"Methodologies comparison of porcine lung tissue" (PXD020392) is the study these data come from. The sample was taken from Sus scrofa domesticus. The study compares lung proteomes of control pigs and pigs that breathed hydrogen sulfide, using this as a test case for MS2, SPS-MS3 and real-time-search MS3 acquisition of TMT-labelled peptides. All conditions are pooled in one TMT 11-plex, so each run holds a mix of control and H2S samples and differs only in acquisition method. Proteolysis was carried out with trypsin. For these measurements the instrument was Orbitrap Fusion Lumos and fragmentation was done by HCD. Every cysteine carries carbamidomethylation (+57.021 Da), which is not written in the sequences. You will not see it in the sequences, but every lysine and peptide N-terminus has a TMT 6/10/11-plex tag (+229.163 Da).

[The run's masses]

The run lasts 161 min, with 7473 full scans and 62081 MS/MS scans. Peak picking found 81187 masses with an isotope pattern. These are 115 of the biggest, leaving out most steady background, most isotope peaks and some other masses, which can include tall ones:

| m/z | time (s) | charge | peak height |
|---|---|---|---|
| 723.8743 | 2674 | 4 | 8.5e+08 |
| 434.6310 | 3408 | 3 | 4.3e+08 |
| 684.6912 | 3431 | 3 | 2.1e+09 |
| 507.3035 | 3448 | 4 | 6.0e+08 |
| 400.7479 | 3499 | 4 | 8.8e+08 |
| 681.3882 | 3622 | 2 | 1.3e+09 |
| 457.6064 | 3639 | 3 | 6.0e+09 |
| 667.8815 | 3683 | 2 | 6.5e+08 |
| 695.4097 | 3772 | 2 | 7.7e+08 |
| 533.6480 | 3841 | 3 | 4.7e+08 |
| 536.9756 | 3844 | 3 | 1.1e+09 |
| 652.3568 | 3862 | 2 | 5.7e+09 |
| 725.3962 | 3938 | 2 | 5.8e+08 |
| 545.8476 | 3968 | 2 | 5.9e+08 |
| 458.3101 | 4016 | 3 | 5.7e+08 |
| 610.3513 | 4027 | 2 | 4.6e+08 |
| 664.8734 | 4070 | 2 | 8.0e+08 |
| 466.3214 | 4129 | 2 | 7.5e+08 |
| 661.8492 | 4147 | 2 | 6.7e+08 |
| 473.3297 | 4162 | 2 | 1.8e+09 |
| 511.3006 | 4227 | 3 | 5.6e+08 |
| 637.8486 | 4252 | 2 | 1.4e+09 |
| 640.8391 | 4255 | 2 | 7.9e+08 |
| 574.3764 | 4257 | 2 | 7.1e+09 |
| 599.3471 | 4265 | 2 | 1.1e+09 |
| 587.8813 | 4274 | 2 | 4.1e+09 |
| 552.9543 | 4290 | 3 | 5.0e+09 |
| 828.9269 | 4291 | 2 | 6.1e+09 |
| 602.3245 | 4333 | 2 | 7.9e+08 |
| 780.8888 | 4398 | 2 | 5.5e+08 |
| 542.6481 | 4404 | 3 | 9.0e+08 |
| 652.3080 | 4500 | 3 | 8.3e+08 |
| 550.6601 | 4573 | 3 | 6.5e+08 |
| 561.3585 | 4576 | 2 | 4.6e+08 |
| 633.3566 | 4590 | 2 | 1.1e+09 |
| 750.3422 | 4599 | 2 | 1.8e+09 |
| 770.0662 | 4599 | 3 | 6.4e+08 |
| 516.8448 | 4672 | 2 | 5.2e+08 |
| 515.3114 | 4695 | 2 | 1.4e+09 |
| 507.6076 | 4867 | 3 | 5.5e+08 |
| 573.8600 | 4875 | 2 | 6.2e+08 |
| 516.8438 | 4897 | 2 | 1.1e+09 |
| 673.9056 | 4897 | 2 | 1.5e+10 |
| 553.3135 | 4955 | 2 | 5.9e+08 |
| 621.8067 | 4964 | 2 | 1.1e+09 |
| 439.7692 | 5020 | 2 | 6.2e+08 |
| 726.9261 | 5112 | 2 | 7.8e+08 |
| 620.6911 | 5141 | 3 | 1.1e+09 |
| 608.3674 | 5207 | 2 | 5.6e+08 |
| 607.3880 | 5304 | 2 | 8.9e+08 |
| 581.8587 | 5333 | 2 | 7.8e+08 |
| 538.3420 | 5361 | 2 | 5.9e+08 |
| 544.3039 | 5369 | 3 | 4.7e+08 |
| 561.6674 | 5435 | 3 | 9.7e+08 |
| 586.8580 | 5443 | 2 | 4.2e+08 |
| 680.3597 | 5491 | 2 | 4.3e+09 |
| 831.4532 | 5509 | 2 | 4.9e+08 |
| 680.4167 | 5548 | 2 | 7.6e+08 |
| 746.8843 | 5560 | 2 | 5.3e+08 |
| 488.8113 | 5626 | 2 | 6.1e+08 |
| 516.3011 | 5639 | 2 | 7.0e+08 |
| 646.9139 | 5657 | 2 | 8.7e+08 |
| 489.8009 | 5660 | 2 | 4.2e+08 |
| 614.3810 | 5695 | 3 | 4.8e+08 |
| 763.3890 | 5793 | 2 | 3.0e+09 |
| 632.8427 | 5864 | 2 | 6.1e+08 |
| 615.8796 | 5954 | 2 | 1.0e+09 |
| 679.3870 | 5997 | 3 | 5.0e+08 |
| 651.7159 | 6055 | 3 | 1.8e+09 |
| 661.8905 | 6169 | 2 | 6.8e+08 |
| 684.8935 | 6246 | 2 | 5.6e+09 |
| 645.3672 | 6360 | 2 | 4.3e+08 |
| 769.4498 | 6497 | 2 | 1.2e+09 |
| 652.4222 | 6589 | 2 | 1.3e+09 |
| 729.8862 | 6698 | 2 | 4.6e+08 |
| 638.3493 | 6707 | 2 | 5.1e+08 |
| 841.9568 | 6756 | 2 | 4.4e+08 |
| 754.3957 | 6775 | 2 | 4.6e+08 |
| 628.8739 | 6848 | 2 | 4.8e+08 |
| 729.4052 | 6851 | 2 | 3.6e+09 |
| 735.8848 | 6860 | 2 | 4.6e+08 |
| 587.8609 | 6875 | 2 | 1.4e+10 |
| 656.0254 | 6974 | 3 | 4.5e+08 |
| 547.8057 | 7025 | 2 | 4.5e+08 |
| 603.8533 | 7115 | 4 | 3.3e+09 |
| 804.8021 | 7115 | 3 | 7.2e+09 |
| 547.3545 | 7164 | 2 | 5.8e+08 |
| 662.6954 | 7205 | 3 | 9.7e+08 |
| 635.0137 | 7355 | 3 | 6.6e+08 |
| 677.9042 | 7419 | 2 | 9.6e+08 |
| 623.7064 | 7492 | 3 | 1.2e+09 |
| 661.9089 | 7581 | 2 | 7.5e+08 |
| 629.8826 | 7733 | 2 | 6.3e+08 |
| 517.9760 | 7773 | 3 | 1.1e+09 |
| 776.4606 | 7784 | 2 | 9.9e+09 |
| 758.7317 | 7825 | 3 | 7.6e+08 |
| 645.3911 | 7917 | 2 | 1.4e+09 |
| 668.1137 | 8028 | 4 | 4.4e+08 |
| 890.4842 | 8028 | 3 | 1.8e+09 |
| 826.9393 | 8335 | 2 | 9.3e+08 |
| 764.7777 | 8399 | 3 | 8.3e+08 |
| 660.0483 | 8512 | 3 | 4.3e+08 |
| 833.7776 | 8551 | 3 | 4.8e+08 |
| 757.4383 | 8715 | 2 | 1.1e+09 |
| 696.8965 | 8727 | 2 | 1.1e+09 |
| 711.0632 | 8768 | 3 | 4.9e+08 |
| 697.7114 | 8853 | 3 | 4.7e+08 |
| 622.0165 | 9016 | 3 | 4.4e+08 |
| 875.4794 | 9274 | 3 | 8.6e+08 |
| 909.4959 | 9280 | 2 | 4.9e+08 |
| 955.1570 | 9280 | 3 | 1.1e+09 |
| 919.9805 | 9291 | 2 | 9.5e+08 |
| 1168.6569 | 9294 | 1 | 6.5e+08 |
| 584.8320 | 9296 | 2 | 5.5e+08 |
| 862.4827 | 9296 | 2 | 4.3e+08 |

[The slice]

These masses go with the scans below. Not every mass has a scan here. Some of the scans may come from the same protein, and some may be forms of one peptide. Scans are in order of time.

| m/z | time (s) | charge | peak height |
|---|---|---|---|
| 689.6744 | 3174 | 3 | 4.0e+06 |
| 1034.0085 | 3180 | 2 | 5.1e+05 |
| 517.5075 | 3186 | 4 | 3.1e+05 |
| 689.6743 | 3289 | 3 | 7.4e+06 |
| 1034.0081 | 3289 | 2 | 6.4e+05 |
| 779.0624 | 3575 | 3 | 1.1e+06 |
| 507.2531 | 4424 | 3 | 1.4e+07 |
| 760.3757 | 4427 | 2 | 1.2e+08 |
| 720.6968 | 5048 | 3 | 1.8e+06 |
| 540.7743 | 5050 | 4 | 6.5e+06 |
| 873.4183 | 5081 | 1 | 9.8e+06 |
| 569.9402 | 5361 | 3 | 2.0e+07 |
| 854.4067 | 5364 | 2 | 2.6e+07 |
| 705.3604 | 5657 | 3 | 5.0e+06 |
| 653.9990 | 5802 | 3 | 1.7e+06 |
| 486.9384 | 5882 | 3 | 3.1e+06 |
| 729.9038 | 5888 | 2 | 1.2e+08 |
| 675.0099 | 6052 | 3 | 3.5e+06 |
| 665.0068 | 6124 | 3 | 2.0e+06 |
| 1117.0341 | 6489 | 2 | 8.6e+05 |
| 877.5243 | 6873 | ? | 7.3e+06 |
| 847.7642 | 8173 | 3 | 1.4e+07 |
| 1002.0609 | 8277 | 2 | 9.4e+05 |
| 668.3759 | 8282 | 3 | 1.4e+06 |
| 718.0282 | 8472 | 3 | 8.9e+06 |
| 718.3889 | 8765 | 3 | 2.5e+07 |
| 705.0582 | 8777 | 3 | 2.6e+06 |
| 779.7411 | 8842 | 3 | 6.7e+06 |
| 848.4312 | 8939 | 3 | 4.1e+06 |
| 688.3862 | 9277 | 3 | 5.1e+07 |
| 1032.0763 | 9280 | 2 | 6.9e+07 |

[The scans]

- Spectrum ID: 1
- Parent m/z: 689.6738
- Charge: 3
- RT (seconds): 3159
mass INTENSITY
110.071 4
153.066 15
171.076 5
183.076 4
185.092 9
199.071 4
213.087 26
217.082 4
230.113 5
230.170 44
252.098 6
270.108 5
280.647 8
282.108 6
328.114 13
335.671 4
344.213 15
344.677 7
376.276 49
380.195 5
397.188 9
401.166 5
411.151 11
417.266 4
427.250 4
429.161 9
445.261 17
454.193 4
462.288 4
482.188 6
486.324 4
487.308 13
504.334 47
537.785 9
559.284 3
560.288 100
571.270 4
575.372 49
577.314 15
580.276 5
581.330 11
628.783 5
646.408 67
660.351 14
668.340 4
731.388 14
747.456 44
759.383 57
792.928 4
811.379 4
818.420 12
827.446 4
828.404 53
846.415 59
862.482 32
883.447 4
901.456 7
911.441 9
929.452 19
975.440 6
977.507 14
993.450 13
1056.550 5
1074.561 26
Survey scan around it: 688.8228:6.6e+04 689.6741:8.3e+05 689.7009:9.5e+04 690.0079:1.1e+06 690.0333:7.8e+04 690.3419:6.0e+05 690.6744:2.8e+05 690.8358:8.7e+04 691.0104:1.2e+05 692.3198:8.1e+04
Labelled peaks: 185.092 [int(PD-CO)], 199.071 [int(TD-H2O)], 213.087 [int(PD)], 217.082 [int(TD)], 230.170 [tag ion], 328.114 [int(PDN[Deamidated])], 344.213 [b1], 376.276 [y1], 417.266 [a2], 427.250 [b2-H2O], 429.161 [int(PDN[Deamidated]T)], 445.261 [b2], 486.324 [y2-H2O], 487.308 [y2-NH3], 504.334 [y2], 537.785 [y8++], 560.288 [b3], 575.372 [y3], 646.408 [y4], 668.340 [parent-CH4SO+++], 731.388 [a5], 747.456 [y5], 759.383 [b5], 818.420 [a6], 828.404 [b6-H2O], 846.415 [b6], 862.482 [y6], 929.452 [b7-CH4SO], 975.440 [b7-H2O], 977.507 [y7], 993.450 [b7], 1056.550 [y8-H2O], 1074.561 [y8]
Sequences that fit:
* NTDQASM[Oxidation]PDN[Deamidated]TAAQK: almost certain, 99%
Protein: Myosin-9 (MYH9, A0A8D1E3F8)

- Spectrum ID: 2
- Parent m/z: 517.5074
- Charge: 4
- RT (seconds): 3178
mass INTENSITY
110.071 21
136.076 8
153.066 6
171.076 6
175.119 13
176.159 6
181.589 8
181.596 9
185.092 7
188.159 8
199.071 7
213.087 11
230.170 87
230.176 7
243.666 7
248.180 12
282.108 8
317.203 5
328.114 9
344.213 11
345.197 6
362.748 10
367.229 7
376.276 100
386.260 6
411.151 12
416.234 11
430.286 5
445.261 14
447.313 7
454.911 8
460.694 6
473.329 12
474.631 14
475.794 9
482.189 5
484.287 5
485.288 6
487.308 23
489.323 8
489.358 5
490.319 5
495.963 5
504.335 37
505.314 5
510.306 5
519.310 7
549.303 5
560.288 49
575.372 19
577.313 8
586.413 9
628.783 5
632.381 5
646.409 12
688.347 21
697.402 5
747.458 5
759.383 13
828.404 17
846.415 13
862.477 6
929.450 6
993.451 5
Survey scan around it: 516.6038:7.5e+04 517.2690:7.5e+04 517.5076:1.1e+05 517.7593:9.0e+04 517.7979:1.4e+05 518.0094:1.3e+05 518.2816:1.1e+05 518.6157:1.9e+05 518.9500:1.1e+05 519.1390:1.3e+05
Same neutral mass as scan 1, in a different charge state and at about the same time. The peaks in common include that scan's b6, b7, y1, y2, y3, y4, y5 and y6.
Labelled peaks: 185.092 [int(PD-CO)], 213.087 [int(PD)], 230.170 [tag ion], 328.114 [int(PDN[Deamidated])], 344.213 [b1], 376.276 [y1], 445.261 [b2], 487.308 [y2-NH3], 504.335 [y2], 560.288 [b3], 575.372 [y3], 646.409 [y4], 688.347 [b4], 747.458 [y5], 759.383 [b5], 828.404 [b6-H2O], 846.415 [b6], 862.477 [y6], 929.450 [b7-CH4SO], 993.451 [b7]
Sequences that fit:
* NTDQASM[Oxidation]PDN[Deamidated]TAAQK: highly likely, 90%
* NTDQASMP[Oxidation]DN[Deamidated]TAAQK: less likely, 5%
Localization is not certain.
Protein: Myosin-9 (MYH9, A0A8D1E3F8)

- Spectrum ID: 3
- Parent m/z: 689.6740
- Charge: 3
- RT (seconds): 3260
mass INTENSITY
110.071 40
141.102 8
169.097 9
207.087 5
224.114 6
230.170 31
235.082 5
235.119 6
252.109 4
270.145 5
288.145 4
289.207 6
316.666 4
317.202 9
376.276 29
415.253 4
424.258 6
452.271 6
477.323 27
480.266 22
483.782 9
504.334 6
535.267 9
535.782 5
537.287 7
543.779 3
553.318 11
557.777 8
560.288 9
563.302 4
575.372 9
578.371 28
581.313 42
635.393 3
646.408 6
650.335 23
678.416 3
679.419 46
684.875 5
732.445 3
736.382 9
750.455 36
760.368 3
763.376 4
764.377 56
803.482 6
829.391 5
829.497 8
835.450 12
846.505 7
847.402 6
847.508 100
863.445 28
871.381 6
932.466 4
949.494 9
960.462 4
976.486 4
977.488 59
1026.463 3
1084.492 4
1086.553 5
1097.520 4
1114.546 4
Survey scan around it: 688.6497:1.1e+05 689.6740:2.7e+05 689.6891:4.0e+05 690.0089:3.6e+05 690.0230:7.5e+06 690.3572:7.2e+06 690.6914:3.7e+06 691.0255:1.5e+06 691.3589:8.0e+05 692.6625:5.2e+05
The same neutral mass as scan 2, at another charge. A modification may sit on another residue here, which would move the fragments between the two sites. Shared peaks include scan 2's y1, y2, y3 and y4.
Labelled peaks: 230.170 [tag ion], 317.202 [a1], 376.276 [y1], 504.334 [y2], 575.372 [y3], 646.408 [y4], 760.368 [b5], 829.391 [b6-H2O], 847.402 [b6]
Sequences that fit:
* N[Deamidated]TDQASM[Oxidation]PDNTAAQK: more likely than not, 65%
* NTDQ[Deamidated]ASM[Oxidation]PDNTAAQK: less likely, 20%
Localization is not certain.
Protein: Myosin-9 (MYH9, A0A8D1E3F8)

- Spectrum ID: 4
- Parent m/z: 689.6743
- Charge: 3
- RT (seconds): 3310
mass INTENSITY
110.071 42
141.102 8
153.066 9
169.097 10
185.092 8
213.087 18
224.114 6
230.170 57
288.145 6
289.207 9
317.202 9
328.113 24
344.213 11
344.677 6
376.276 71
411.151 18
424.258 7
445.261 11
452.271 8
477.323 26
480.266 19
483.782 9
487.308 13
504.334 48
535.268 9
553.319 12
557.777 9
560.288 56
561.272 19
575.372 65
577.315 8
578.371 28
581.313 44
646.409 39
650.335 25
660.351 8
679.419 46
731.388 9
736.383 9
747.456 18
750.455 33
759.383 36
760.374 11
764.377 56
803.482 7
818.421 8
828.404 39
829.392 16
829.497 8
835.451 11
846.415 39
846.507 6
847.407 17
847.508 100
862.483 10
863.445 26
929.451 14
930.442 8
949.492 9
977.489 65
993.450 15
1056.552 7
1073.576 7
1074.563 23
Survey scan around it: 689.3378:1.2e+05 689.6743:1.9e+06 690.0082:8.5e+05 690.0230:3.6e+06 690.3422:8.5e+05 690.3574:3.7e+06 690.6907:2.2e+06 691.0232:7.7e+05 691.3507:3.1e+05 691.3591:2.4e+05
The same neutral mass as scan 2, in a different charge state, but 2 min later. Shared peaks include that scan's b6, b7, y1, y2, y3, y4, y5 and y6.
Labelled peaks: 230.170 [tag ion], 328.113 [int(PDN[Deamidated])], 344.213 [b1], 376.276 [y1], 445.261 [b2], 487.308 [y2-NH3], 504.334 [y2], 560.288 [b3], 575.372 [y3], 646.409 [y4], 731.388 [a5], 747.456 [y5], 759.383 [b5], 818.421 [a6], 828.404 [b6-H2O], 829.392 [b6-NH3], 846.415 [b6], 862.483 [y6], 929.451 [b7-CH4SO], 993.450 [b7], 1056.552 [y8-H2O], 1074.563 [y8]
Sequences that fit:
* NTDQASM[Oxidation]PDN[Deamidated]TAAQK: almost certain, 99%
Protein: Myosin-9 (MYH9, A0A8D1E3F8)

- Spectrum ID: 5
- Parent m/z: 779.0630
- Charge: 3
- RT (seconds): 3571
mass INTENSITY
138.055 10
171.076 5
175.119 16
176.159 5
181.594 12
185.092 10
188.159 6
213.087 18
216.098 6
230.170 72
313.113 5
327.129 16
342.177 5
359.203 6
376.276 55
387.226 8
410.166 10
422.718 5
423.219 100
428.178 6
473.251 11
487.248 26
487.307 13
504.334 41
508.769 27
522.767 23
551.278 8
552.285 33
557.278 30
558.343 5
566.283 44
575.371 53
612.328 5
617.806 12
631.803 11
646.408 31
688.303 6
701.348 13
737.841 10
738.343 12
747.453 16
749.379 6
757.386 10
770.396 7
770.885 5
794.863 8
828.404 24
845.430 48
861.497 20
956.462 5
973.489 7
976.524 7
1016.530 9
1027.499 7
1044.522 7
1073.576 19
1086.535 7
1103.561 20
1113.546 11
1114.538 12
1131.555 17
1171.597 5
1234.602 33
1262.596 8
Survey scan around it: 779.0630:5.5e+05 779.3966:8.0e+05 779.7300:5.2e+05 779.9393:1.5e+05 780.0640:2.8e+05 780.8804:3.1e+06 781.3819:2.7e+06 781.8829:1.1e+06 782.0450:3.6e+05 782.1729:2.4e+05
Compared with scan 4, the neutral mass is about 268.17 Da heavier. Shared peaks include that scan's y1, y2, y3, y4 and y5.
Labelled peaks: 185.092 [int(PD-CO)], 213.087 [int(PD)], 216.098 [int(NT)], 230.170 [tag ion], 327.129 [int(PDN)], 376.276 [y1], 423.219 [b5++], 428.178 [int(PDNT)], 487.248 [b6++], 487.307 [y2-NH3], 504.334 [y2], 522.767 [b7++], 557.278 [b8-H2O++], 558.343 [y3-NH3], 566.283 [b8++], 575.371 [y3], 612.328 [b3-NH3], 631.803 [b9++], 646.408 [y4], 737.841 [b11++], 738.343 [b11++ isotope], 747.453 [y5], 794.863 [b12++], 828.404 [b5-NH3], 845.430 [b5], 861.497 [y6], 956.462 [b6-NH3], 973.489 [b6], 976.524 [y7], 1016.530 [a7], 1027.499 [b7-NH3], 1044.522 [b7], 1073.576 [y8], 1103.561 [a8], 1113.546 [b8-H2O], 1114.538 [b8-NH3], 1131.555 [b8], 1234.602 [a9], 1262.596 [b9]
Sequences that fit:
* ERNTDQASMPDNTAAQK: almost certain, 98%
Protein: Myosin-9 (MYH9, A0A8D1E3F8)

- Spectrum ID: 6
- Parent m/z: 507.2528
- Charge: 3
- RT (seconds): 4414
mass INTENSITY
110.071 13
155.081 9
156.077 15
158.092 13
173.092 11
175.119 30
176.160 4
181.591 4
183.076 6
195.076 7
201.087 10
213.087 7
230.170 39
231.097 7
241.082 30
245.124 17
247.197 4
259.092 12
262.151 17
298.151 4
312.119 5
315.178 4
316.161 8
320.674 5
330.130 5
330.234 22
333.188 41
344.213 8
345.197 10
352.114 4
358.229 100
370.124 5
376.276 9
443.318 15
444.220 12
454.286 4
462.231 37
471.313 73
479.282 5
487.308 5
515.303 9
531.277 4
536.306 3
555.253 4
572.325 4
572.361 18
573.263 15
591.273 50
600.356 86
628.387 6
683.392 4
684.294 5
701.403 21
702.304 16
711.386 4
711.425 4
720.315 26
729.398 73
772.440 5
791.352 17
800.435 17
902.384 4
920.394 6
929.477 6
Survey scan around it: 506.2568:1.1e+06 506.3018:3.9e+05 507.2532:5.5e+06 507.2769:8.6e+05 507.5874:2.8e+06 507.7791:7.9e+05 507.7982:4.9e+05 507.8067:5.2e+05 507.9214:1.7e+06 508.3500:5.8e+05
Labelled peaks: 158.092 [y1-NH3], 173.092 [int(EA-CO)], 175.119 [y1], 183.076 [int(EA-H2O)], 201.087 [int(EA)], 230.170 [tag ion], 231.097 [int(EE-CO)], 241.082 [int(EE-H2O)], 245.124 [y2-NH3], 259.092 [int(EE)], 262.151 [y2], 312.119 [int(EEA-H2O)], 315.178 [y3-H2O], 316.161 [y3-NH3], 330.130 [int(EEA)], 330.234 [a1], 333.188 [y3], 358.229 [b1], 443.318 [a2], 444.220 [y4-H2O], 454.286 [b2-NH3], 462.231 [y4], 471.313 [b2], 572.361 [a3], 573.263 [y5-H2O], 591.273 [y5], 600.356 [b3], 701.403 [a4], 702.304 [y6-H2O], 711.386 [b4-H2O], 720.315 [y6], 729.398 [b4], 772.440 [a5], 791.352 [y7], 800.435 [b5], 902.384 [y8-H2O], 920.394 [y8], 929.477 [b6]
Sequences that fit:
* QLEEAEEEASR: almost certain, 99%
Protein: a variant or close relative of Myosin-9 (MYH9, A0A8D1E3F8)

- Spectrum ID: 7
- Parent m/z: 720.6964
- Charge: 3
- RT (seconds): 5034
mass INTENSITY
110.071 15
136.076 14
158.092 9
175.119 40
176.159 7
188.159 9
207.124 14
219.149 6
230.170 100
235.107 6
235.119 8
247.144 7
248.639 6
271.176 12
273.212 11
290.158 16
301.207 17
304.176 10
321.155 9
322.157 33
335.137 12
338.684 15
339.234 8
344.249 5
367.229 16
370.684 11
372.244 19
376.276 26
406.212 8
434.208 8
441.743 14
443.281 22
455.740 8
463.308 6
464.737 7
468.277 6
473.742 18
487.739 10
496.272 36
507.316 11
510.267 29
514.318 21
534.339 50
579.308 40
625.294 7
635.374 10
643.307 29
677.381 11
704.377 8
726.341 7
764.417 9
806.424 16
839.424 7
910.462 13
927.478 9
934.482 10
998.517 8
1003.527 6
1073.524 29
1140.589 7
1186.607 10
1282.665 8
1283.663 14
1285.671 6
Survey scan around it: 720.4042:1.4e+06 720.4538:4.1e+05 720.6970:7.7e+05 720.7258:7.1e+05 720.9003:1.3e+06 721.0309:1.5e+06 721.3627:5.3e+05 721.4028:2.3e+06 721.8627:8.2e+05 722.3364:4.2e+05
Labelled peaks: 110.071 [immonium H], 136.076 [immonium Y], 158.092 [y1-NH3], 175.119 [y1], 230.170 [tag ion], 248.639 [b2++], 321.155 [y2-NH3], 322.157 [b3++], 339.234 [a1], 367.229 [b1], 370.684 [b4++], 455.740 [y8++], 468.277 [a2], 487.739 [b6++], 496.272 [b2], 510.267 [y4], 579.308 [b3-CH4SO], 625.294 [y5], 643.307 [b3], 726.341 [y6], 839.424 [y7], 910.462 [y8], 1073.524 [y9], 1186.607 [y10]
Sequences that fit:
* HEM[Oxidation]PPHIYAITDTAYR: almost certain, 99%
Protein: Myosin-9 (MYH9, A0A8D1E3F8)
Looks chimeric with: AAAAYEQMK, charge 2, m/z 720.90; its peaks: 372.244 [b2], 376.276 [y1], 443.281 [b3], 507.316 [y2], 514.318 [b4], 635.374 [y3], 677.381 [b5], 764.417 [y4], 806.424 [b6], 927.478 [y5], 934.482 [b7], 998.517 [y6], 1140.589 [y8]

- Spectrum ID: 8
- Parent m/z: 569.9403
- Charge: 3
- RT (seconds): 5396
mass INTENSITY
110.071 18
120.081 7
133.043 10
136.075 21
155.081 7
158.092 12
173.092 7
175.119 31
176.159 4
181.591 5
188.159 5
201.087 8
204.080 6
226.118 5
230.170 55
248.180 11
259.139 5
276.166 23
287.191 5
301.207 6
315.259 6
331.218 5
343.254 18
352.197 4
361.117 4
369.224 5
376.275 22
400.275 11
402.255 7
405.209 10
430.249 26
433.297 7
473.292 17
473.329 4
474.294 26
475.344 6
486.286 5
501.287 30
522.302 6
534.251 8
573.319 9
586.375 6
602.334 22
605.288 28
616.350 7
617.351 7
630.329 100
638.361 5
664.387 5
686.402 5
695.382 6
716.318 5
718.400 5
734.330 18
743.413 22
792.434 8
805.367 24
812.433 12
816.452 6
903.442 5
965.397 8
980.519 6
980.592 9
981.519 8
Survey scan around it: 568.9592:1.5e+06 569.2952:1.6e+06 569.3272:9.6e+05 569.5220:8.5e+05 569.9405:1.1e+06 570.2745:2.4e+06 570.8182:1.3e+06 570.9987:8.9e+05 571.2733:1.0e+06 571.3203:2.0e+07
Labelled peaks: 133.043 [immonium C(cam)], 158.092 [y1-NH3], 173.092 [int(EA-CO)], 175.119 [y1], 201.087 [int(EA)], 230.170 [tag ion], 259.139 [y2-NH3], 276.166 [y2], 301.207 [b1], 361.117 [int(CAE)], 402.255 [a2], 405.209 [y3], 430.249 [b2], 473.292 [a3], 501.287 [b3], 534.251 [y4], 602.334 [a4], 605.288 [y5], 630.329 [b4], 716.318 [y6-H2O], 734.330 [y6], 743.413 [b5], 805.367 [y7], 903.442 [b6], 965.397 [y8]
Sequences that fit:
* AEAELCAEAEETR: almost certain, 99%
Protein: a variant or close relative of Myosin-9 (MYH9, A0A8D1E3F8)

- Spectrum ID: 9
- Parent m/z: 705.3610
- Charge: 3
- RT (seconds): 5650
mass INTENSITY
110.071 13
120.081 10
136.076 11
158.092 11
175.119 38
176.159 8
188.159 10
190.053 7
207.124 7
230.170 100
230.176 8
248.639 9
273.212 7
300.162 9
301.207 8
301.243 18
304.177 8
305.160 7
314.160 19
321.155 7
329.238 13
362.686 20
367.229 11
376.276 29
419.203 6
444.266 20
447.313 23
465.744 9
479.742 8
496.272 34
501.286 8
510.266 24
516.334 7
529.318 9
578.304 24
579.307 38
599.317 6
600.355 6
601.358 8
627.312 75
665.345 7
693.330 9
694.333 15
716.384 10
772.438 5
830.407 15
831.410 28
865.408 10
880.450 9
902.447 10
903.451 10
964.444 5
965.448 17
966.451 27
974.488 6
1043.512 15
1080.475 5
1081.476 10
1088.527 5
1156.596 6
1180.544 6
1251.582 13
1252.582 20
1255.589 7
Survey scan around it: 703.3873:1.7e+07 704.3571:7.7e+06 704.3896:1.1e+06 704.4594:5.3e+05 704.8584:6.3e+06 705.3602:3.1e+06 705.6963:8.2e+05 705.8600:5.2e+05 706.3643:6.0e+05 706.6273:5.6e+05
Labelled peaks: 110.071 [immonium H], 136.076 [immonium Y], 158.092 [y1-NH3], 175.119 [y1], 230.170 [tag ion], 248.639 [b2++], 314.160 [b3++], 321.155 [y2-NH3], 362.686 [b4++], 367.229 [b1], 479.742 [b6++], 496.272 [b2], 510.266 [y4], 599.317 [a3], 627.312 [b3], 880.450 [y8], 1043.512 [y9], 1156.596 [y10]
Sequences that fit:
* HEMPPHIYAIADTAYR: almost certain, 99%
Protein: a variant or close relative of Myosin-9 (MYH9, A0A8D1E3F8)

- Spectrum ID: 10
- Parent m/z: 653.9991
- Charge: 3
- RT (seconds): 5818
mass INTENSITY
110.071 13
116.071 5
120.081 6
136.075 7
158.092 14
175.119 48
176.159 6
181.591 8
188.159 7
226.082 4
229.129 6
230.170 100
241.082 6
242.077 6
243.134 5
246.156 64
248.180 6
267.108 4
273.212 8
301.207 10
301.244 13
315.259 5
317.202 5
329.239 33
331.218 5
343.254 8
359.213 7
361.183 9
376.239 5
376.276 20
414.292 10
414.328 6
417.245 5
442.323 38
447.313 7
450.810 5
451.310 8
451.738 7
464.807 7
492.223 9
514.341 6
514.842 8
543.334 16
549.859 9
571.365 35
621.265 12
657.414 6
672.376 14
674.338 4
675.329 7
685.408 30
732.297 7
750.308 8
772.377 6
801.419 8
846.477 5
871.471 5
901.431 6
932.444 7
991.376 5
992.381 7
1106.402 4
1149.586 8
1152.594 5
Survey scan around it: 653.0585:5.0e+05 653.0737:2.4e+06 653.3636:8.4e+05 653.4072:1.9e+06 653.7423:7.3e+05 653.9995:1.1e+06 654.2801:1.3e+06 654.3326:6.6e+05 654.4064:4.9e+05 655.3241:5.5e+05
Labelled peaks: 158.092 [y1-NH3], 175.119 [y1], 230.170 [tag ion], 273.212 [a1], 301.207 [b1], 414.292 [b2], 417.245 [y3], 451.738 [y7++], 543.334 [b3], 672.376 [b4], 675.329 [y5], 772.377 [b11++], 801.419 [b5]
Sequences that fit:
* ALEEEQEAREELER: almost certain, 99%
Protein: a variant or close relative of Myosin-9 (MYH9, A0A8D1E3F8)

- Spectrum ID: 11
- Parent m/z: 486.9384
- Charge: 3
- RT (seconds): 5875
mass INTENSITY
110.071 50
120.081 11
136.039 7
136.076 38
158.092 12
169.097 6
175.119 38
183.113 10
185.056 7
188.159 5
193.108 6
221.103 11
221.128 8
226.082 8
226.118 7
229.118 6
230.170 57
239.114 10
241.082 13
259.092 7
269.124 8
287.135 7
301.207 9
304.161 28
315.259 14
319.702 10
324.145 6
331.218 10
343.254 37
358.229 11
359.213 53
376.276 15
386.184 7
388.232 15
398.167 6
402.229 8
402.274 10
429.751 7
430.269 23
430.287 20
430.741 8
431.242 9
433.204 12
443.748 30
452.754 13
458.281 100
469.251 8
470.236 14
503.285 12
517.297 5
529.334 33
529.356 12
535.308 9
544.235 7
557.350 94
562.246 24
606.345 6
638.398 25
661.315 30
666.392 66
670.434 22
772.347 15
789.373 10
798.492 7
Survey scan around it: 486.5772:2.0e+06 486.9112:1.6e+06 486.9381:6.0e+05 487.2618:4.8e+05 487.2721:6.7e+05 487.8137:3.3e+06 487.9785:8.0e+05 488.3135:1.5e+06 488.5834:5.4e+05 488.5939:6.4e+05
Labelled peaks: 158.092 [y1-NH3], 175.119 [y1], 229.118 [int(VE)], 230.170 [tag ion], 241.082 [int(EE-H2O)], 259.092 [int(EE)], 287.135 [y2-NH3], 304.161 [y2], 331.218 [a1], 359.213 [b1], 386.184 [y6-H2O++], 430.287 [a2], 433.204 [y3], 458.281 [b2], 529.356 [a3], 544.235 [y4-H2O], 557.350 [b3], 562.246 [y4], 661.315 [y5], 670.434 [b4], 772.347 [y6-NH3], 789.373 [y6], 798.492 [b5]
Sequences that fit:
* EVVLQVEEER: almost certain, 99%
Protein: a variant or close relative of Myosin-9 (MYH9, A0A8D1E3F8)

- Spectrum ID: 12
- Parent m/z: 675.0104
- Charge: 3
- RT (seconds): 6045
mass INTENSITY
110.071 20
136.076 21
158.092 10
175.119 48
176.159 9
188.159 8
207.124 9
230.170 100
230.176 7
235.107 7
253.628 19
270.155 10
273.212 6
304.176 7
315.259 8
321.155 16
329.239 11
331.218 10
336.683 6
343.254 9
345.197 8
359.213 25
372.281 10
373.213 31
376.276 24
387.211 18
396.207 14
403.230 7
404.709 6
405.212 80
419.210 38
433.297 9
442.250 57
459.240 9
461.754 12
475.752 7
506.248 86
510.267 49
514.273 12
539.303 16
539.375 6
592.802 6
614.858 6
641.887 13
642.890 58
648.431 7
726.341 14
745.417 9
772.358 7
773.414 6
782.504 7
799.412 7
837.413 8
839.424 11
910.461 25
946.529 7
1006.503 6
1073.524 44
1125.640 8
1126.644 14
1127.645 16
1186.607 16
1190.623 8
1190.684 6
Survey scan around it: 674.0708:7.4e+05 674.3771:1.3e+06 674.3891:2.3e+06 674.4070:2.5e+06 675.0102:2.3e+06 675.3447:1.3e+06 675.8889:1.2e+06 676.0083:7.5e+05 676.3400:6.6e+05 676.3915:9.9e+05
Relative to scan 7, this peptide measures about 137.06 Da lighter. The peaks in common include scan 7's y1, y4, y6, y7, y8, y9 and y10. Shifted by that mass, divided by the ion's charge: that scan's b2 to 359.213 (b1 here), b3 to 506.248 (b2 here), b6++ to 419.210 (b5++ here).
Labelled peaks: 110.071 [immonium H], 136.076 [immonium Y], 158.092 [y1-NH3], 175.119 [y1], 230.170 [tag ion], 321.155 [y2-NH3], 331.218 [a1], 359.213 [b1], 419.210 [b5++], 442.250 [b2-CH4SO], 475.752 [b6++], 506.248 [b2], 510.267 [y4], 539.303 [b3-CH4SO], 592.802 [b8++], 726.341 [y6], 773.414 [b5-CH4SO], 837.413 [b5], 839.424 [y7], 910.461 [y8], 1073.524 [y9], 1186.607 [y10]
Sequences that fit:
* EM[Oxidation]PPHIYAITDTAYR: almost certain, 99%
Protein: Myosin-9 (MYH9, A0A8D1E3F8)

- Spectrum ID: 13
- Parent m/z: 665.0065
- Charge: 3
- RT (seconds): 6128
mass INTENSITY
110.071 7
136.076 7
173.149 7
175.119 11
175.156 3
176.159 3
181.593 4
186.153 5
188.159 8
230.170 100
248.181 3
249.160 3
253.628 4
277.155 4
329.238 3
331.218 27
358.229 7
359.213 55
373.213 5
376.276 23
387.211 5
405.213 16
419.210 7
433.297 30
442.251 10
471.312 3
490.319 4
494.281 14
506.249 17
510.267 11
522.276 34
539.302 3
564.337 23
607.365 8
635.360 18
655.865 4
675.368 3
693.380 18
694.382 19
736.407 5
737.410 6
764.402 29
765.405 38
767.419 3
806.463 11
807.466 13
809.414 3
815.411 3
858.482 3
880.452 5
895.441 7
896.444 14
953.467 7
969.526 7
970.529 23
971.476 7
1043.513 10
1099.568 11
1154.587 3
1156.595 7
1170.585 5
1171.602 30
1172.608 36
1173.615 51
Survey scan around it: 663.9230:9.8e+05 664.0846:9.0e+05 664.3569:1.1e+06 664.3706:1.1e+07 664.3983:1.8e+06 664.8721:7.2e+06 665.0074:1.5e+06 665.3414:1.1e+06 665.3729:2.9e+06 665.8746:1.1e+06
Against scan 9, this peptide measures about 121.06 Da lighter. The peaks in common include scan 9's y1, y4, y8, y9 and y10. Moved by the same mass, divided by the ion's charge: that scan's b3 to 506.249 (b2 here), b6++ to 419.210 (b5++ here).
Labelled peaks: 110.071 [immonium H], 136.076 [immonium Y], 175.119 [y1], 230.170 [tag ion], 331.218 [a1], 359.213 [b1], 405.213 [y7++], 419.210 [b5++], 442.251 [b2-CH4SO], 506.249 [b2], 510.267 [y4], 539.302 [b3-CH4SO], 809.414 [y7], 880.452 [y8], 1043.513 [y9], 1156.595 [y10]
Sequences that fit:
* EM[Oxidation]PPHIYAIADTAYR: almost certain, 99%
Protein: a variant or close relative of Myosin-9 (MYH9, A0A8D1E3F8)

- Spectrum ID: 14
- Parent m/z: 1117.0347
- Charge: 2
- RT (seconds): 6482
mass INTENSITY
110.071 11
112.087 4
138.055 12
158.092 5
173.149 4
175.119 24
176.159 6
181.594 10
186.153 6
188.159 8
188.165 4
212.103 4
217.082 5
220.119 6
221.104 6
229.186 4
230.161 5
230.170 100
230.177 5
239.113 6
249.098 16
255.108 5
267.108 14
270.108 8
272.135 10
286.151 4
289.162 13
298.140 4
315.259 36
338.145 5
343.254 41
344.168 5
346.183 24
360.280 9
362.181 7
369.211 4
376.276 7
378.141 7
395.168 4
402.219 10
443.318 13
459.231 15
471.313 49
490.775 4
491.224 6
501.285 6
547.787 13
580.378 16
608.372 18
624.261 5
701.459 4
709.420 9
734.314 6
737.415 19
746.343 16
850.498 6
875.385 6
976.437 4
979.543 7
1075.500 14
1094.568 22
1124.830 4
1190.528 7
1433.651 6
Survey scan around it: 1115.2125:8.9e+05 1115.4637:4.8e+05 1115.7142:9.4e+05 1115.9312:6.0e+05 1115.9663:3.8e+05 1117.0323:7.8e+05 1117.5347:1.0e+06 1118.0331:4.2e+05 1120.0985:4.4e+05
Labelled peaks: 110.071 [immonium H], 112.087 [immonium R-NH3], 158.092 [y1-NH3], 175.119 [y1], 230.170 [tag ion], 272.135 [y2-NH3], 289.162 [y2], 315.259 [a1], 343.254 [b1], 395.168 [int(QHE)], 443.318 [a2], 459.231 [y4-CH4SO], 471.313 [b2], 580.378 [a3], 608.372 [b3], 709.420 [a4], 737.415 [b4], 746.343 [y7-CH4SO], 850.498 [b5], 875.385 [y8-CH4SO], 976.437 [y9-CH4SO], 979.543 [b6], 1075.500 [y10-CH4SO], 1094.568 [b7], 1190.528 [y11-CH4SO]
Sequences that fit:
* LQHELEDVTEASESM[Oxidation]NR: almost certain, 99%
Protein: a variant or close relative of Myosin-9 (MYH9, A0A8D1E3F8)

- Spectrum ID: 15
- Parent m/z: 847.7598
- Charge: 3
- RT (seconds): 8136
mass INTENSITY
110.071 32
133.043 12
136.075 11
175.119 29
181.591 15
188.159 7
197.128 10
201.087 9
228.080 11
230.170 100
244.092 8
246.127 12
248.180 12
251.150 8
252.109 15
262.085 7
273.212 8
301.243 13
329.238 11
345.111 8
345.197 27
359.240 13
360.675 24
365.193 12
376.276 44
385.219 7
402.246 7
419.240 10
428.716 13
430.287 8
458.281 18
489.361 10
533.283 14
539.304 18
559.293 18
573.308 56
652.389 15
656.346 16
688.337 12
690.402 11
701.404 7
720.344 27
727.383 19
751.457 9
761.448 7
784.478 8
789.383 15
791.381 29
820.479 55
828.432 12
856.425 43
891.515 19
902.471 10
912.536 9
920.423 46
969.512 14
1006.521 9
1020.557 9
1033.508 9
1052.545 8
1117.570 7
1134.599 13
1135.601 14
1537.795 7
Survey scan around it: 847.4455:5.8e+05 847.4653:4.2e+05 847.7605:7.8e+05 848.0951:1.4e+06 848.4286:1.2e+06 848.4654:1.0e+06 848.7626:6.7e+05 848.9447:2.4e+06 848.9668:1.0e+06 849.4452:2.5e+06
Labelled peaks: 110.071 [immonium H], 133.043 [immonium C(cam)], 175.119 [y1], 201.087 [int(AE)], 230.170 [tag ion], 244.092 [int(NE)], 251.150 [int(LH)], 252.109 [int(HN)], 262.085 [int(TC)], 301.243 [a1], 329.238 [b1], 365.193 [int(LHN)], 385.219 [y3-NH3], 402.246 [y3], 419.240 [int(S[Dehydrated]VLH)], 430.287 [a2], 458.281 [b2], 539.304 [y4], 559.293 [y10-NH3++], 573.308 [b3], 652.389 [y5], 656.346 [b4-CH4SO], 720.344 [b4], 727.383 [b5-CH4SO], 751.457 [y6], 791.381 [b5], 820.479 [y7], 856.425 [b6-CH4SO], 891.515 [y8], 920.423 [b6], 969.512 [b7-CH4SO], 1020.557 [y9], 1033.508 [b7], 1117.570 [y10-NH3], 1134.599 [y10], 1135.601 [y10 isotope]
Sequences that fit:
* VEDM[Oxidation]AELTCLNEAS[Dehydrated]VLHNLR: highly likely, 90%
Protein: a variant or close relative of Myosin-9 (MYH9, A0A8D1E3F8)

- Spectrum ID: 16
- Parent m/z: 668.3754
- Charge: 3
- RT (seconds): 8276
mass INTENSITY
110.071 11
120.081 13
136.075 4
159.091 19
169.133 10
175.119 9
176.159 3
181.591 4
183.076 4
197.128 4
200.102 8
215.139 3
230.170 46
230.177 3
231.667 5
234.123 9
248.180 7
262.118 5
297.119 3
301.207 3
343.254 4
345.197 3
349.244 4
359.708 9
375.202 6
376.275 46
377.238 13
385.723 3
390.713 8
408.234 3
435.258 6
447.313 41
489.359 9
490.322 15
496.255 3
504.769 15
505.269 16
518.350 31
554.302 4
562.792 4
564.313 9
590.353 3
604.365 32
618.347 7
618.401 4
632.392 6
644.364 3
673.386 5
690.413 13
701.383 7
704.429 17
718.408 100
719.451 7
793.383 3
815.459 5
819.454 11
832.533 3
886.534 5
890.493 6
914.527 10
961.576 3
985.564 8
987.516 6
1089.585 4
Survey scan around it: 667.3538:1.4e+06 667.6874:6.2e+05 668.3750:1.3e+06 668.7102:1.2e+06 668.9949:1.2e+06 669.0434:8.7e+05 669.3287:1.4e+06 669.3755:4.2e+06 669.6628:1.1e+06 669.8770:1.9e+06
Labelled peaks: 120.081 [immonium F], 159.091 [immonium W], 169.133 [int(PV-CO)], 197.128 [int(PV)], 200.102 [int(AQ)], 230.170 [tag ion], 349.244 [a1], 376.275 [y1], 377.238 [b1], 447.313 [y2], 490.322 [b2], 505.269 [y12+++], 518.350 [y3], 604.365 [b3], 690.413 [a4], 701.383 [b4-NH3], 704.429 [y4], 718.408 [b4], 815.459 [b5], 819.454 [y5], 886.534 [a6], 890.493 [y6], 914.527 [b6], 985.564 [b7], 1089.585 [y8]
Sequences that fit:
* FINNPVAQADWAAK: almost certain, 99%
Protein: a variant or close relative of Myosin-9 (MYH9, A0A8D1E3F8)

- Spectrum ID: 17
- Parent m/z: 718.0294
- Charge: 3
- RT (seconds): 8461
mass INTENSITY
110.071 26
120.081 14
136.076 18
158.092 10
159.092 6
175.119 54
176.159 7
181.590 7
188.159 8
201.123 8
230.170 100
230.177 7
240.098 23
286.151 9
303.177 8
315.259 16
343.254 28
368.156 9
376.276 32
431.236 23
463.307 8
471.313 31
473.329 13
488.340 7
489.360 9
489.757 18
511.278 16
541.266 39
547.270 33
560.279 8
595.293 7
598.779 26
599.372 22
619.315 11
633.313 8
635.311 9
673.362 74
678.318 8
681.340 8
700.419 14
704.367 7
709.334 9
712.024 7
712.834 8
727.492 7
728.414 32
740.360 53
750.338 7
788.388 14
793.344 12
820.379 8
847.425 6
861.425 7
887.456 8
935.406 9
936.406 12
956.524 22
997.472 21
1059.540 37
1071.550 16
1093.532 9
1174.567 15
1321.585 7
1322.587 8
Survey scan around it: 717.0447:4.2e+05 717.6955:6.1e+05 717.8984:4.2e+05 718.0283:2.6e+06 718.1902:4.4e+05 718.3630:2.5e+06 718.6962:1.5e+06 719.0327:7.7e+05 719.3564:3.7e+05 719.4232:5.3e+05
Labelled peaks: 158.092 [y1-NH3], 175.119 [y1], 230.170 [tag ion], 286.151 [y2-NH3], 303.177 [y2], 315.259 [a1], 343.254 [b1], 431.236 [y3], 471.313 [b2], 560.279 [y4], 599.372 [b3], 673.362 [y5], 700.419 [a4], 712.024 [parent-H2O+++], 712.834 [y12++], 728.414 [b4], 788.388 [y6], 887.456 [y7], 1059.540 [y9], 1093.532 [b7], 1174.567 [y10]
Sequences that fit:
* LQQELDDATVDLEQQR and a sodium ion in place of a proton (+21.982 Da), position not fixed by the fragments: highly likely, 90%
Protein: a variant or close relative of Myosin-9 (MYH9, A0A8D1E3F8)

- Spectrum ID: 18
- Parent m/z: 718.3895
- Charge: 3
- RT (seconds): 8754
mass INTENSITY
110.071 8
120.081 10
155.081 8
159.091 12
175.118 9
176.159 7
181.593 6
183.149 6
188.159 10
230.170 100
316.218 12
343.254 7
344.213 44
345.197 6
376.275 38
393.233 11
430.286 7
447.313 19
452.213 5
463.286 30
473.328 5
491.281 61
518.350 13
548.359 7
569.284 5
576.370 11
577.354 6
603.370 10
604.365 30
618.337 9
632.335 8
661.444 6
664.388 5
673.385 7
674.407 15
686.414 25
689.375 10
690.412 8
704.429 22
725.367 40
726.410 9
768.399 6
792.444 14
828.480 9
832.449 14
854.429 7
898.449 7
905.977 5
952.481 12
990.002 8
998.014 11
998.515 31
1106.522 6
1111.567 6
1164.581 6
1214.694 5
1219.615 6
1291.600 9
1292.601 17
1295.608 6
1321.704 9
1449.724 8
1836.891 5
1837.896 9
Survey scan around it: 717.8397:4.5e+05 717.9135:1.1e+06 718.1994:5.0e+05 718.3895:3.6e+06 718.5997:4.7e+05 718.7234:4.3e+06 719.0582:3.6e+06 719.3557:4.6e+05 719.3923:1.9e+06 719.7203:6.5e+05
Labelled peaks: 120.081 [immonium F], 159.091 [immonium W], 230.170 [tag ion], 316.218 [a1], 344.213 [b1], 376.275 [y1], 430.286 [y2-NH3], 447.313 [y2], 463.286 [a2], 491.281 [b2], 518.350 [y3], 576.370 [a3], 604.365 [b3], 686.414 [y4-H2O], 704.429 [y4], 832.449 [b5], 1111.567 [y8], 1321.704 [y10], 1449.724 [b11]
Sequences that fit:
* NFINNPLAQADWAAK and a sodium ion in place of a proton (+21.982 Da), position not fixed by the fragments: highly likely, 90%
Protein: Myosin-9 (MYH9, A0A8D1E3F8)

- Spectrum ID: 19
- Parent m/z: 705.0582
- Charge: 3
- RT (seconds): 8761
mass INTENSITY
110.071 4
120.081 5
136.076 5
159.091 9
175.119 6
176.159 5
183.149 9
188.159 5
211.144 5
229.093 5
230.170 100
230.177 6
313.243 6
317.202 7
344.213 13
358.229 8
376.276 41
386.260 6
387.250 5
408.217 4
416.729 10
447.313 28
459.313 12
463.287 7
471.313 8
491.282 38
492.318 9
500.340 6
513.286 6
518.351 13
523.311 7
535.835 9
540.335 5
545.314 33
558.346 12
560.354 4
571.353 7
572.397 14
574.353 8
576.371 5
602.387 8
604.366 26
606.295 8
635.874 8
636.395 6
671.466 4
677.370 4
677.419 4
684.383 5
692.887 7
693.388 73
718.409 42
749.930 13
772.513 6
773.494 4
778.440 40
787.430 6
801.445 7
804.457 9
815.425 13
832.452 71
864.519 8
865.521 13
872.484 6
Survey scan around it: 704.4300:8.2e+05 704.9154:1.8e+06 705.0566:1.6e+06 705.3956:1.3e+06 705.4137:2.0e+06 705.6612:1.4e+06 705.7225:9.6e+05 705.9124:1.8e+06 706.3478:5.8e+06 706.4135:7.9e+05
Compared with scan 18, the neutral mass is about 39.99 Da lighter. Recurring here: scan 18's b1, b2, b3, b5, y1, y2 and y3.
Labelled peaks: 120.081 [immonium F], 159.091 [immonium W], 230.170 [tag ion], 344.213 [b1], 376.276 [y1], 447.313 [y2], 463.287 [a2], 491.282 [b2], 500.340 [y3-H2O], 518.351 [y3], 576.371 [a3], 604.366 [b3], 718.409 [b4], 801.445 [y5], 804.457 [a5], 815.425 [b5-NH3], 832.452 [b5], 872.484 [y6]
Sequences that fit:
* NFINNPLAQAD[Dehydrated]WAAK: highly likely, 85%
Protein: Myosin-9 (MYH9, A0A8D1E3F8)

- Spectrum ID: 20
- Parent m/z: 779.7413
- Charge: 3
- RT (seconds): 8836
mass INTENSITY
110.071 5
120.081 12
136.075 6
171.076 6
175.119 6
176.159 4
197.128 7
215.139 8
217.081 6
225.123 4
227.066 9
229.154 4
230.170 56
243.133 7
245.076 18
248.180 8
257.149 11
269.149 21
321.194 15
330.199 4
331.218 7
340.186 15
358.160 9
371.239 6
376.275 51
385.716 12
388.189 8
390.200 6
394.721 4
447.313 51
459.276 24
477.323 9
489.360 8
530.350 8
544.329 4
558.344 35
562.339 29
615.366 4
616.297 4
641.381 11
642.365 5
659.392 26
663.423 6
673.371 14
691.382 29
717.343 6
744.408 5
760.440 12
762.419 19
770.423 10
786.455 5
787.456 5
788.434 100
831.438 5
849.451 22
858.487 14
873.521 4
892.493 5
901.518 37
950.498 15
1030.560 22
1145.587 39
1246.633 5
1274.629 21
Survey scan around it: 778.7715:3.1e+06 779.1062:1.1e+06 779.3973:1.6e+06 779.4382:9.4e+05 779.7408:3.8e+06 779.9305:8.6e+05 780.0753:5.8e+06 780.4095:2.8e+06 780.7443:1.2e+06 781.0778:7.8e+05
Labelled peaks: 197.128 [int(LT-H2O)], 215.139 [int(LT)], 217.081 [int(ED-CO)], 225.123 [int(EL-H2O)], 227.066 [int(ED-H2O)], 230.170 [tag ion], 243.133 [int(EL)], 245.076 [int(ED)], 331.218 [b1], 358.160 [int(LED)], 376.275 [y1], 447.313 [y2], 459.276 [b2], 530.350 [a3], 544.329 [y3-H2O], 558.344 [b3], 562.339 [y3], 641.381 [b4-H2O], 642.365 [b4-NH3], 659.392 [b4], 673.371 [y4-H2O], 691.382 [y4], 744.408 [y5-H2O], 760.440 [a5], 762.419 [y5], 770.423 [b5-H2O], 788.434 [b5], 831.438 [y6-H2O], 849.451 [y6], 873.521 [a6], 901.518 [b6], 950.498 [y7], 1030.560 [b7], 1145.587 [b8], 1246.633 [a9], 1274.629 [b9]
Sequences that fit:
* TQVTELEDELTSAEDAK: almost certain, 99%
Protein: a variant or close relative of Myosin-9 (MYH9, A0A8D1E3F8)

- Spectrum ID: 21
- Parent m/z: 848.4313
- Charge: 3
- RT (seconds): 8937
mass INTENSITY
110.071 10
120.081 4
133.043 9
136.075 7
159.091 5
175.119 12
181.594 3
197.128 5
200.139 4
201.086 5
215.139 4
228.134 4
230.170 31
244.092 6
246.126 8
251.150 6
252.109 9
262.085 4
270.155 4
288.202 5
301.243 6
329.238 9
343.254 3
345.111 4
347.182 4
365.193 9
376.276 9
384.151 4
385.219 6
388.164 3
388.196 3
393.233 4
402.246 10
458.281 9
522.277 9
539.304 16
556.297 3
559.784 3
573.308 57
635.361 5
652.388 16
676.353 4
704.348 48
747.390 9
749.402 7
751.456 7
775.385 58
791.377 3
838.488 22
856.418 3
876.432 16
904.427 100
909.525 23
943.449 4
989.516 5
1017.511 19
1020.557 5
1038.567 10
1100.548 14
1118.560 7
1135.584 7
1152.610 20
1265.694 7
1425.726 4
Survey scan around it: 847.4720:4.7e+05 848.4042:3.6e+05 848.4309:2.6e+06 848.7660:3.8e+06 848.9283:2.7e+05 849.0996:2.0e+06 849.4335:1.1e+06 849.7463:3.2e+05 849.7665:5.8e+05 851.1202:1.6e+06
Compared with scan 15, this peptide measures about 2.01 Da heavier. Recurring here: that scan's b1, b2, b3, y1, y3, y4, y5 and y6.
Labelled peaks: 110.071 [immonium H], 133.043 [immonium C(cam)], 175.119 [y1], 197.128 [int(LT-H2O)], 200.139 [int(LN-CO)], 201.086 [int(AE)], 215.139 [int(LT)], 228.134 [int(LN)], 230.170 [tag ion], 244.092 [int(NE)], 251.150 [int(LH)], 252.109 [int(HN)], 262.085 [int(TC)], 270.155 [y4++], 288.202 [y2], 301.243 [a1], 329.238 [b1], 365.193 [int(LHN)], 385.219 [y3-NH3], 388.164 [int(CLN)], 402.246 [y3], 458.281 [b2], 522.277 [y4-NH3], 539.304 [y4], 573.308 [b3], 635.361 [y5-NH3], 652.388 [y5], 676.353 [a4], 704.348 [b4], 747.390 [a5], 751.456 [y6], 775.385 [b5], 838.488 [y7], 876.432 [y15-NH3++], 904.427 [b6], 909.525 [y8], 989.516 [a7], 1017.511 [b7], 1020.557 [y9-H2O], 1038.567 [y9], 1100.548 [b8-H2O], 1118.560 [b8], 1135.584 [y10-NH3], 1152.610 [y10], 1265.694 [y11], 1425.726 [y12]
Sequences that fit:
* VEDMAELTCLNEASVLHNLR: almost certain, 99%
Protein: a variant or close relative of Myosin-9 (MYH9, A0A8D1E3F8)

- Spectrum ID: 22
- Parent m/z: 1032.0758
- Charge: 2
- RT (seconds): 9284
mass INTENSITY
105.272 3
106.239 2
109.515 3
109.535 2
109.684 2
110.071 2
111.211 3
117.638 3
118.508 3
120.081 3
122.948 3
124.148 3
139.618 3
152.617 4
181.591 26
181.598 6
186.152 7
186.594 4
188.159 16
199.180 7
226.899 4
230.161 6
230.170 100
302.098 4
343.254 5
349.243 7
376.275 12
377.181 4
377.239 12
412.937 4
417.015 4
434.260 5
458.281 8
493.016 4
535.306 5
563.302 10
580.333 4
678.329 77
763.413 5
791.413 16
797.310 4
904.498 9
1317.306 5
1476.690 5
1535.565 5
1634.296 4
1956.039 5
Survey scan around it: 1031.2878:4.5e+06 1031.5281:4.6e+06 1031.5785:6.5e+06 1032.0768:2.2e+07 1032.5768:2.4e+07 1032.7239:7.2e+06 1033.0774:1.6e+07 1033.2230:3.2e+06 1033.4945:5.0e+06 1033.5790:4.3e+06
Labelled peaks: 120.081 [immonium F], 230.170 [tag ion], 302.098 [int(GED)], 349.243 [a1], 376.275 [y1], 377.239 [b1], 434.260 [b2], 535.306 [a3], 563.302 [b3], 580.333 [y8++], 678.329 [b4], 763.413 [a5], 791.413 [b5], 904.498 [b6]
Sequences that fit:
* FGEDLLLLEDQNAK: almost certain, 99%
Protein: a variant or close relative of Myosin-9 (MYH9, A0A8D1E3F8)

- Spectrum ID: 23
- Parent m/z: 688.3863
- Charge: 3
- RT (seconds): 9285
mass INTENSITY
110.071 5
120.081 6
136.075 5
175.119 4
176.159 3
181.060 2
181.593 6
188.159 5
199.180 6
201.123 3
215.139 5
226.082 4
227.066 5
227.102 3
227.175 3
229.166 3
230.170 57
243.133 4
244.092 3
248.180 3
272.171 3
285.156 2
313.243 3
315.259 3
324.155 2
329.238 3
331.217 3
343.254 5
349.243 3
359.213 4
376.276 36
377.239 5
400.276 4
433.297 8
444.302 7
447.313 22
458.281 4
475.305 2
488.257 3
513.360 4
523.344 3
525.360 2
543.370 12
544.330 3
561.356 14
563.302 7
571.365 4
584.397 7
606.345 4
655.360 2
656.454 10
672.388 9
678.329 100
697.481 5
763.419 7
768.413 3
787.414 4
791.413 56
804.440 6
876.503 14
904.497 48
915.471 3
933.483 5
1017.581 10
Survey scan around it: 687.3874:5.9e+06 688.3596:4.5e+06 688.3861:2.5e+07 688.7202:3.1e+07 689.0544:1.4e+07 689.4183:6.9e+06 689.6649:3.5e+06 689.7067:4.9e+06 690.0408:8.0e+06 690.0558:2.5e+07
Same neutral mass as scan 22, in a different charge state and at about the same time. Recurring here: scan 22's b1, b3, b4, b5, b6 and y1.
Labelled peaks: 120.081 [immonium F], 199.180 [int(LL-CO)], 215.139 [int(LE-CO)], 227.175 [int(LL)], 230.170 [tag ion], 243.133 [int(LE)], 244.092 [int(DQ)], 349.243 [a1], 376.276 [y1], 377.239 [b1], 447.313 [y2], 544.330 [y3-NH3], 561.356 [y3], 563.302 [b3], 672.388 [y4-NH3], 678.329 [b4], 763.419 [a5], 787.414 [y5-NH3], 791.413 [b5], 804.440 [y5], 876.503 [a6], 904.497 [b6], 915.471 [y6-H2O], 933.483 [y6], 1017.581 [b7]
Sequences that fit:
* FGEDLLLLEDQNAK: almost certain, 99%
Protein: a variant or close relative of Myosin-9 (MYH9, A0A8D1E3F8)

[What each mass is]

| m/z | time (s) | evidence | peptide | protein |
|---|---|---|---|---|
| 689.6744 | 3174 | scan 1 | NTDQASM[Oxidation]PDN[Deamidated]TAAQK | MYH9 |
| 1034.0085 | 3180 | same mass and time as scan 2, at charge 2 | NTDQASM[Oxidation]PDN[Deamidated]TAAQK (site uncertain) | MYH9 |
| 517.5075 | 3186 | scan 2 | NTDQASM[Oxidation]PDN[Deamidated]TAAQK (site uncertain) | MYH9 |
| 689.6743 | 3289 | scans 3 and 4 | NTDQASM[Oxidation]PDN[Deamidated]TAAQK | MYH9 |
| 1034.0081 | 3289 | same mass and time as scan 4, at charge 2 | NTDQASM[Oxidation]PDN[Deamidated]TAAQK | MYH9 |
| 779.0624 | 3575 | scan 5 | ERNTDQASMPDNTAAQK | MYH9 |
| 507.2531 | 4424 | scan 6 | QLEEAEEEASR | a variant or close relative of MYH9 |
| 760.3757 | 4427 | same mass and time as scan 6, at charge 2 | QLEEAEEEASR | a variant or close relative of MYH9 |
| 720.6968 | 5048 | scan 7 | HEM[Oxidation]PPHIYAITDTAYR | MYH9 |
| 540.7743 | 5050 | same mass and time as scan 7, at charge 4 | HEM[Oxidation]PPHIYAITDTAYR | MYH9 |
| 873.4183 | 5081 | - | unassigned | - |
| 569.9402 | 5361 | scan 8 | AEAELCAEAEETR | a variant or close relative of MYH9 |
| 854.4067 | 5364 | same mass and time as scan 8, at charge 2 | AEAELCAEAEETR | a variant or close relative of MYH9 |
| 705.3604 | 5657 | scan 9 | HEMPPHIYAIADTAYR | a variant or close relative of MYH9 |
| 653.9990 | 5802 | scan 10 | ALEEEQEAREELER | a variant or close relative of MYH9 |
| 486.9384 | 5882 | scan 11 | EVVLQVEEER | a variant or close relative of MYH9 |
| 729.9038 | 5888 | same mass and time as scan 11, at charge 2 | EVVLQVEEER | a variant or close relative of MYH9 |
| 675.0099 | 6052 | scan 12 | EM[Oxidation]PPHIYAITDTAYR | MYH9 |
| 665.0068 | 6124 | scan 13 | EM[Oxidation]PPHIYAIADTAYR | a variant or close relative of MYH9 |
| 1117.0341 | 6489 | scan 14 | LQHELEDVTEASESM[Oxidation]NR | a variant or close relative of MYH9 |
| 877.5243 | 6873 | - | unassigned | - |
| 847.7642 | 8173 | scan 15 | VEDM[Oxidation]AELTCLNEAS[Dehydrated]VLHNLR | a variant or close relative of MYH9 |
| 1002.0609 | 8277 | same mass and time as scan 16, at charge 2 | FINNPVAQADWAAK | a variant or close relative of MYH9 |
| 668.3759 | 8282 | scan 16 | FINNPVAQADWAAK | a variant or close relative of MYH9 |
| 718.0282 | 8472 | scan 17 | LQQELDDATVDLEQQR with a sodium ion in place of a proton (+21.982 Da) (unlocalised) | a variant or close relative of MYH9 |
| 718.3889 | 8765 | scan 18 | NFINNPLAQADWAAK with a sodium ion in place of a proton (+21.982 Da); the site is not settled | MYH9 |
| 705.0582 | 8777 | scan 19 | NFINNPLAQAD[Dehydrated]WAAK | MYH9 |
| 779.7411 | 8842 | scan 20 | TQVTELEDELTSAEDAK | a variant or close relative of MYH9 |
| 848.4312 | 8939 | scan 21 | VEDMAELTCLNEASVLHNLR | a variant or close relative of MYH9 |
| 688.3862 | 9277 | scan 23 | FGEDLLLLEDQNAK | a variant or close relative of MYH9 |
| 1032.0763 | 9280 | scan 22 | FGEDLLLLEDQNAK | a variant or close relative of MYH9 |

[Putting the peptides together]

- Scans 1, 2, 3, 4, 5, 6, 7, 8, 9, 10, 11, 12, 13, 14, 15, 16, 17, 18, 19, 20, 21, 22 and 23: 17 peptides of Myosin-9 (MYH9, A0A8D1E3F8) or of its close relatives.